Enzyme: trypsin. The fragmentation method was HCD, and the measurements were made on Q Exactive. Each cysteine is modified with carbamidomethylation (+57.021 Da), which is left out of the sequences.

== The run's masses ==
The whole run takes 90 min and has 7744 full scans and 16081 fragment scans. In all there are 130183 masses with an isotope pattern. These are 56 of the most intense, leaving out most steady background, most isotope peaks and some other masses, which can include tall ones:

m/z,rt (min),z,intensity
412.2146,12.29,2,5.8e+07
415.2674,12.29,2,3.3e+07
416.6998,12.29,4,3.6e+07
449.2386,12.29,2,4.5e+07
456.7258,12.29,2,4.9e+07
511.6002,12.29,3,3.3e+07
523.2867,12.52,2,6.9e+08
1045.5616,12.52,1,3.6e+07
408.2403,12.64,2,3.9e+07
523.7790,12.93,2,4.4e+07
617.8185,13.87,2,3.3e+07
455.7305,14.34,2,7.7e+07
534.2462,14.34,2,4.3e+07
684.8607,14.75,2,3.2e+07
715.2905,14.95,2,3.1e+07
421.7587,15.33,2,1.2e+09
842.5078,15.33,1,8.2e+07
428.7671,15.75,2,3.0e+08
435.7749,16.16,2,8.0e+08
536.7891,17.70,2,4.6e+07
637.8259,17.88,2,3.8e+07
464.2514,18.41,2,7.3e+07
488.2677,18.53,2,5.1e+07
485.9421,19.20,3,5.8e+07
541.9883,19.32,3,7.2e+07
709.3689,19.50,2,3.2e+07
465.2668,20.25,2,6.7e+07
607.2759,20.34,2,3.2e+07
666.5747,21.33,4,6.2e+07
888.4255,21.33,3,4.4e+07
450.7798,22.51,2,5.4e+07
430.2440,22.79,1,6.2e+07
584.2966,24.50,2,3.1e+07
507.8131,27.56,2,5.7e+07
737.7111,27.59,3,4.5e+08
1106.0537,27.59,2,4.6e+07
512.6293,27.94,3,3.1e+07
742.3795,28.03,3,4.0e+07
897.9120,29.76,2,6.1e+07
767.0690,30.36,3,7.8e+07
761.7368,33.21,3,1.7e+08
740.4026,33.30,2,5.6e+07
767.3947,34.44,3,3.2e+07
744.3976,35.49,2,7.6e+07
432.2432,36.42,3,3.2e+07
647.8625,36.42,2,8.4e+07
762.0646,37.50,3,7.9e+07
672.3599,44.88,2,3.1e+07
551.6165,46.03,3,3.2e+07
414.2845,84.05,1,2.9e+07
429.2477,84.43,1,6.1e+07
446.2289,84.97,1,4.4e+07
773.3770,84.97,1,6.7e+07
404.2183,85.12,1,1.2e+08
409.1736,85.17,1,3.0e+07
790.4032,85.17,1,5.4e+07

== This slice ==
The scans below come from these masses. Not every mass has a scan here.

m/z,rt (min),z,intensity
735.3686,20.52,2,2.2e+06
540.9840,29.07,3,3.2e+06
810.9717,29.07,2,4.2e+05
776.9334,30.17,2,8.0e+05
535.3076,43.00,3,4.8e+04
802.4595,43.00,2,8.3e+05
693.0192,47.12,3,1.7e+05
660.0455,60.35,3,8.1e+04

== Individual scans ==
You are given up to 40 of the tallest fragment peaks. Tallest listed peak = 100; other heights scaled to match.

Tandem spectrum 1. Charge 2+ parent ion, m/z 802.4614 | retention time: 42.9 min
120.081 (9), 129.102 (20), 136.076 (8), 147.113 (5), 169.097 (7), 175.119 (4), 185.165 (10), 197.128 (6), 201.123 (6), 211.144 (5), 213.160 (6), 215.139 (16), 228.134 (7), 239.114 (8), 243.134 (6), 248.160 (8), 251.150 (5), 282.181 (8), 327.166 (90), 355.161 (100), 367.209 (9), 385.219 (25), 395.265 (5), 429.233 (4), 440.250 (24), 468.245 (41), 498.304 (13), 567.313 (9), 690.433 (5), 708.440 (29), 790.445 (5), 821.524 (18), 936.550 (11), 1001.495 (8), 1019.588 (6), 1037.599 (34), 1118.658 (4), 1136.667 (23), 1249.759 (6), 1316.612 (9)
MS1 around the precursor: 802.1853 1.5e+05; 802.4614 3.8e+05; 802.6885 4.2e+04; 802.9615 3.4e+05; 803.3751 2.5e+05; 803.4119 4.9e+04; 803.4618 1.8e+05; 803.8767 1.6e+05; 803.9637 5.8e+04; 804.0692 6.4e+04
Possible peptides: {"(pyro)-QSGVIVTDLPILHTK": "99%"}
Labelled peaks: 355.161 (b4), 327.166 (a4), 468.245 (b5), 1037.599 (y9), 708.440 (y6), 385.219 (y3), 440.250 (a5), 1136.667 (y10), 129.102 (y1-H2O), 821.524 (y7), 498.304 (y4), 936.550 (y8), 185.165 (int. VI-CO), 367.209 (y3-H2O), 567.313 (b6), 239.114 (int. HT), 248.160 (y2), 201.123 (int. VT), 213.160 (int. VI), 1019.588 (y9-H2O), 1249.759 (y11), 251.150 (int. LH), 211.144 (int. LP), 690.433 (y6-H2O), 147.113 (y1), 429.233 (int. IVTD), 1118.658 (y10-H2O)

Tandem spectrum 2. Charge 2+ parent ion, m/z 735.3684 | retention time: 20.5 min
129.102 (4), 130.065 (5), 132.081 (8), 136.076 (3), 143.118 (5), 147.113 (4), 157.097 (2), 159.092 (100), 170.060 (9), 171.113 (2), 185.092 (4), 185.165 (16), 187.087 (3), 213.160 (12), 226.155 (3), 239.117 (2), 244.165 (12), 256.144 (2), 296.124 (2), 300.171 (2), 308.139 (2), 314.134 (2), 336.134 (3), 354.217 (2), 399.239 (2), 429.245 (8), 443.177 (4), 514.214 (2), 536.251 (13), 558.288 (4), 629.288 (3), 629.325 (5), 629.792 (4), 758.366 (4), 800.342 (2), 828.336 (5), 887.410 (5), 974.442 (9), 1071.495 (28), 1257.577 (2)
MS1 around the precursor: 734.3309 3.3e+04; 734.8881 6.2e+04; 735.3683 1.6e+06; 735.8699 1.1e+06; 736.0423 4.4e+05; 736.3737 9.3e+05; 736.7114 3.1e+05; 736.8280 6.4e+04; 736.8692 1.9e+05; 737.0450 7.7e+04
Possible peptides: {"VLWPSEEAEGGAPK": "99%"}
Labelled peaks: 159.092 (W immonium), 1071.495 (y11), 185.165 (a2), 536.251 (y11++), 244.165 (y2), 213.160 (b2), 974.442 (y10), 429.245 (y5), 629.325 (y7), 887.410 (y9), 129.102 (y1-H2O), 758.366 (y8), 443.177 (int. PSEE), 185.092 (int. PS), 558.288 (y6), 147.113 (y1), 629.792 (y12++ 13C), 629.288 (y12++), 226.155 (y2-H2O), 514.214 (int. PSEEA), 1257.577 (y12), 314.134 (int. PSE), 296.124 (int. PSE-H2O), 157.097 (int. PS-CO), 300.171 (int. LW), 399.239 (b3)

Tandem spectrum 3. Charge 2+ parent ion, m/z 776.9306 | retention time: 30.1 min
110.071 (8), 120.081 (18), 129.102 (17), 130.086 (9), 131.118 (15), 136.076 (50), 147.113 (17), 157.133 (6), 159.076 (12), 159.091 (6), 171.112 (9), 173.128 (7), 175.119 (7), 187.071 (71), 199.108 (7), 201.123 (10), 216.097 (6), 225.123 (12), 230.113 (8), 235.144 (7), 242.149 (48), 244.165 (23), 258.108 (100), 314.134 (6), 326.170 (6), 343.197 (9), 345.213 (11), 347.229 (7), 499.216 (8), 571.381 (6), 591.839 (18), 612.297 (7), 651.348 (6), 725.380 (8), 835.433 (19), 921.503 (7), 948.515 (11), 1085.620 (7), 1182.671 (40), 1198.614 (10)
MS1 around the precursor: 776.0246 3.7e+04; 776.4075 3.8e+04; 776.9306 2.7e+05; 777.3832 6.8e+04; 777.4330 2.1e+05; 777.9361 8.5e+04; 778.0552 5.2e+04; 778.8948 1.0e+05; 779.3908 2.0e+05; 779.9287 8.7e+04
Possible peptides: {"GEALPTDGQLLLTPK": "90%"}
Labelled peaks: 258.108 (b3), 187.071 (b2), 242.149 (int. QL), 1182.671 (y11), 244.165 (y2), 591.839 (y11++), 129.102 (y1-H2O), 147.113 (y1), 159.076 (a2), 345.213 (y3), 171.112 (int. PT-CO), 130.086 (y1-NH3), 499.216 (int. PTDGQ), 230.113 (a3), 1085.620 (y10), 199.108 (int. PT), 612.297 (int. PTDGQL), 571.381 (y5), 314.134 (int. PTD)

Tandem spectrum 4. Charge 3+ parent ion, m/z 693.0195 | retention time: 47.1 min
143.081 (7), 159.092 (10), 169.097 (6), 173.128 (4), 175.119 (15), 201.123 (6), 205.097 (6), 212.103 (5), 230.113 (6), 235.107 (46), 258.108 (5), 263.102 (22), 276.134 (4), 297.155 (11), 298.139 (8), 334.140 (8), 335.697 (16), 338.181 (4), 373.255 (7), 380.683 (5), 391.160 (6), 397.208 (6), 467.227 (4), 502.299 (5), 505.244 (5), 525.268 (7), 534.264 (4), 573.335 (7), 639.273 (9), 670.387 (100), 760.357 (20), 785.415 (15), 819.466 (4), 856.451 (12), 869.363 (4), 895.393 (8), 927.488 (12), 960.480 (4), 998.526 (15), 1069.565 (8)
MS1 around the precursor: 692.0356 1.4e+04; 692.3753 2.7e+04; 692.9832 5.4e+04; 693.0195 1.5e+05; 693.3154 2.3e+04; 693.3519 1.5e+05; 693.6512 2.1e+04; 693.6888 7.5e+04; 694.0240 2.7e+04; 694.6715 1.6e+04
Possible peptides: {"DFAGFQTQLAAAADPAEVVR": "99%"}
Labelled peaks: 670.387 (y6), 235.107 (a2), 263.102 (b2), 335.697 (y6++), 175.119 (y1), 998.526 (y10), 785.415 (y7), 856.451 (y8), 927.488 (y9), 298.139 (int. PAE), 1069.565 (y11), 895.393 (b8), 334.140 (b3), 573.335 (y5), 373.255 (y3), 143.081 (int. AA), 230.113 (int. QT), 397.208 (int. PAEV), 169.097 (int. PA), 391.160 (b4), 205.097 (int. GF), 505.244 (int. FQTQ), 258.108 (int. AAD), 212.103 (int. QT-H2O), 502.299 (y4), 276.134 (int. FQ)

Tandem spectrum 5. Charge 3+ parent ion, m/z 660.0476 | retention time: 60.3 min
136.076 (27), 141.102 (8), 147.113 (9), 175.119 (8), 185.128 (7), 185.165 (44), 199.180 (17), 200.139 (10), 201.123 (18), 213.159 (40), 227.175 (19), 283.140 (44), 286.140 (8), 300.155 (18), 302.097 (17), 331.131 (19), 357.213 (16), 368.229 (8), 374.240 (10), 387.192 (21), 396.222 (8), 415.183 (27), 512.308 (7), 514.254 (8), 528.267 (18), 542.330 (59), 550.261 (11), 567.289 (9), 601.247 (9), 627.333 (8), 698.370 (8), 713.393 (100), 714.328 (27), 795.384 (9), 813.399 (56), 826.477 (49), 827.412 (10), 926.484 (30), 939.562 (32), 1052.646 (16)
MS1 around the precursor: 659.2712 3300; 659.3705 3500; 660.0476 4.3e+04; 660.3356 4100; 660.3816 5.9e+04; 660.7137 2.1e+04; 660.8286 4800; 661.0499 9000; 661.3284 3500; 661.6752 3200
Possible peptides: {"VLADDLADIILIGNPANIK": "50%", "VLADDIADIILIGNPANIK": "50%"}
Leucine and isoleucine cannot be told apart here.
Labelled peaks (top candidate): 713.393 (y7), 542.330 (y5), 813.399 (b8), 826.477 (y8), 185.165 (a2), 283.140 (int. NPA), 213.159 (b2), 939.562 (y9), 926.484 (b9), 415.183 (int. LADD), 227.175 (int. II), 300.155 (int. LAD), 199.180 (int. II-CO), 302.097 (int. ADD), 357.213 (y3-NH3), 1052.646 (y10), 374.240 (y3), 147.113 (y1), 795.384 (b8-H2O), 698.370 (b7), 396.222 (int. PANI), 627.333 (b6), 514.254 (b5), 185.128 (int. LA)

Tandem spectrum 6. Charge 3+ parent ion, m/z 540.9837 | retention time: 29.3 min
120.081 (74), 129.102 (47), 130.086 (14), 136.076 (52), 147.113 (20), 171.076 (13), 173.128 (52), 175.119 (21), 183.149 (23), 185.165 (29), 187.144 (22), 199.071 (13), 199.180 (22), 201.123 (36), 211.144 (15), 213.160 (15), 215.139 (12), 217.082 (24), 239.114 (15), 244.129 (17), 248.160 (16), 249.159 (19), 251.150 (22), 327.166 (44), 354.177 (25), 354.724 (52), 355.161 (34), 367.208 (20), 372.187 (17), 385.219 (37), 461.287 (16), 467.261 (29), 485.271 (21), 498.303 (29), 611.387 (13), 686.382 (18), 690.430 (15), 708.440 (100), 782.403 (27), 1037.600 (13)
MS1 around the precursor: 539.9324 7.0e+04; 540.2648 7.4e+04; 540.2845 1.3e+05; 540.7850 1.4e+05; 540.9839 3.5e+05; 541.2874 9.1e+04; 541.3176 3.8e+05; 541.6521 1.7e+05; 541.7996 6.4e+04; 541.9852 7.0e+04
Relative to scan 1, the neutral mass is about 17.02 Da heavier. Recurring here: scan 1's y1, y2, y3, y4, y6 and y9. Shifted by that mass: that scan's b4 to 372.187, b5 to 485.271.
Possible peptides: {"QSGVIVTDLPILHTK": "99%"}
Labelled peaks: 708.440 (y6), 354.724 (y6++), 173.128 (int. VT-CO), 129.102 (y1-H2O), 385.219 (y3), 201.123 (int. VT), 355.161 (b4-NH3), 498.303 (y4), 467.261 (b5-H2O), 185.165 (int. VI-CO), 782.403 (b8-H2O), 354.177 (b4-H2O), 217.082 (int. TD), 183.149 (int. LP-CO), 251.150 (int. LH), 485.271 (b5), 147.113 (y1), 367.208 (y3-H2O), 372.187 (b4), 244.129 (int. SGV), 461.287 (int. PILH), 248.160 (y2), 690.430 (y6-H2O), 211.144 (int. LP), 213.160 (int. VI), 239.114 (int. HT), 130.086 (y1-NH3), 1037.600 (y9), 611.387 (y5), 199.071 (b2-NH3)

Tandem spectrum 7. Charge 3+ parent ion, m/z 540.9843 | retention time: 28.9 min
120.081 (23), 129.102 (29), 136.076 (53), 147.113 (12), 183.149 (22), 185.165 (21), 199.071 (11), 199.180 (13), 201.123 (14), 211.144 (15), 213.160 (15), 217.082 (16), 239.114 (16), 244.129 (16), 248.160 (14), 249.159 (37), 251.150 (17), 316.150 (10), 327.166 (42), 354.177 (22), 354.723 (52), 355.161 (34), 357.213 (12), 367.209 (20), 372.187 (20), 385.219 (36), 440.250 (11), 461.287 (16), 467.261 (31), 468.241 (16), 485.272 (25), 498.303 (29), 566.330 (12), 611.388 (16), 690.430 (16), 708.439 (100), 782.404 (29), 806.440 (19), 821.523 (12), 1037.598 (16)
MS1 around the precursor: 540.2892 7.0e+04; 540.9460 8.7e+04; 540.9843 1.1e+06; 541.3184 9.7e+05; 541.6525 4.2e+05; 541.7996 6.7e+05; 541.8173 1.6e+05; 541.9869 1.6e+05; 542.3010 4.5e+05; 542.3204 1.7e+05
The same precursor as scan 6 and at about the same time. Recurring here: that scan's y1, y2, y3, y4, y5, y6, y6++ and y9.
Possible peptides: {"QSGVIVTDLPILHTK": "99%"}
Labelled peaks: 708.439 (y6), 354.723 (y6++), 385.219 (y3), 355.161 (b4-NH3), 467.261 (b5-H2O), 782.404 (b8-H2O), 498.303 (y4), 129.102 (y1-H2O), 485.272 (b5), 183.149 (int. LP-CO), 354.177 (b4-H2O), 185.165 (int. VI-CO), 367.209 (y3-H2O), 372.187 (b4), 251.150 (int. LH), 690.430 (y6-H2O), 239.114 (int. HT), 1037.598 (y9), 461.287 (int. PILH), 217.082 (int. TD), 244.129 (int. SGV), 611.388 (y5), 468.241 (b5-NH3), 211.144 (int. LP), 213.160 (int. VI), 201.123 (int. VT), 248.160 (y2), 566.330 (b6-H2O), 147.113 (y1), 357.213 (int. SGVI), 821.523 (y7), 199.071 (b2-NH3), 316.150 (int. VTD)

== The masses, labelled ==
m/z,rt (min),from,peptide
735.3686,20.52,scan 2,VLWPSEEAEGGAPK
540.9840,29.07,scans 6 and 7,QSGVIVTDLPILHTK
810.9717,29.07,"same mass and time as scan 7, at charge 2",QSGVIVTDLPILHTK
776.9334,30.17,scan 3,GEALPTDGQLLLTPK
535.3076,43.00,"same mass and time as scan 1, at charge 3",(pyro)-QSGVIVTDLPILHTK
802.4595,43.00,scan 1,(pyro)-QSGVIVTDLPILHTK
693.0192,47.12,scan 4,DFAGFQTQLAAAADPAEVVR
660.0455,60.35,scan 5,VLADDLADIILIGNPANIK (I or L uncertain)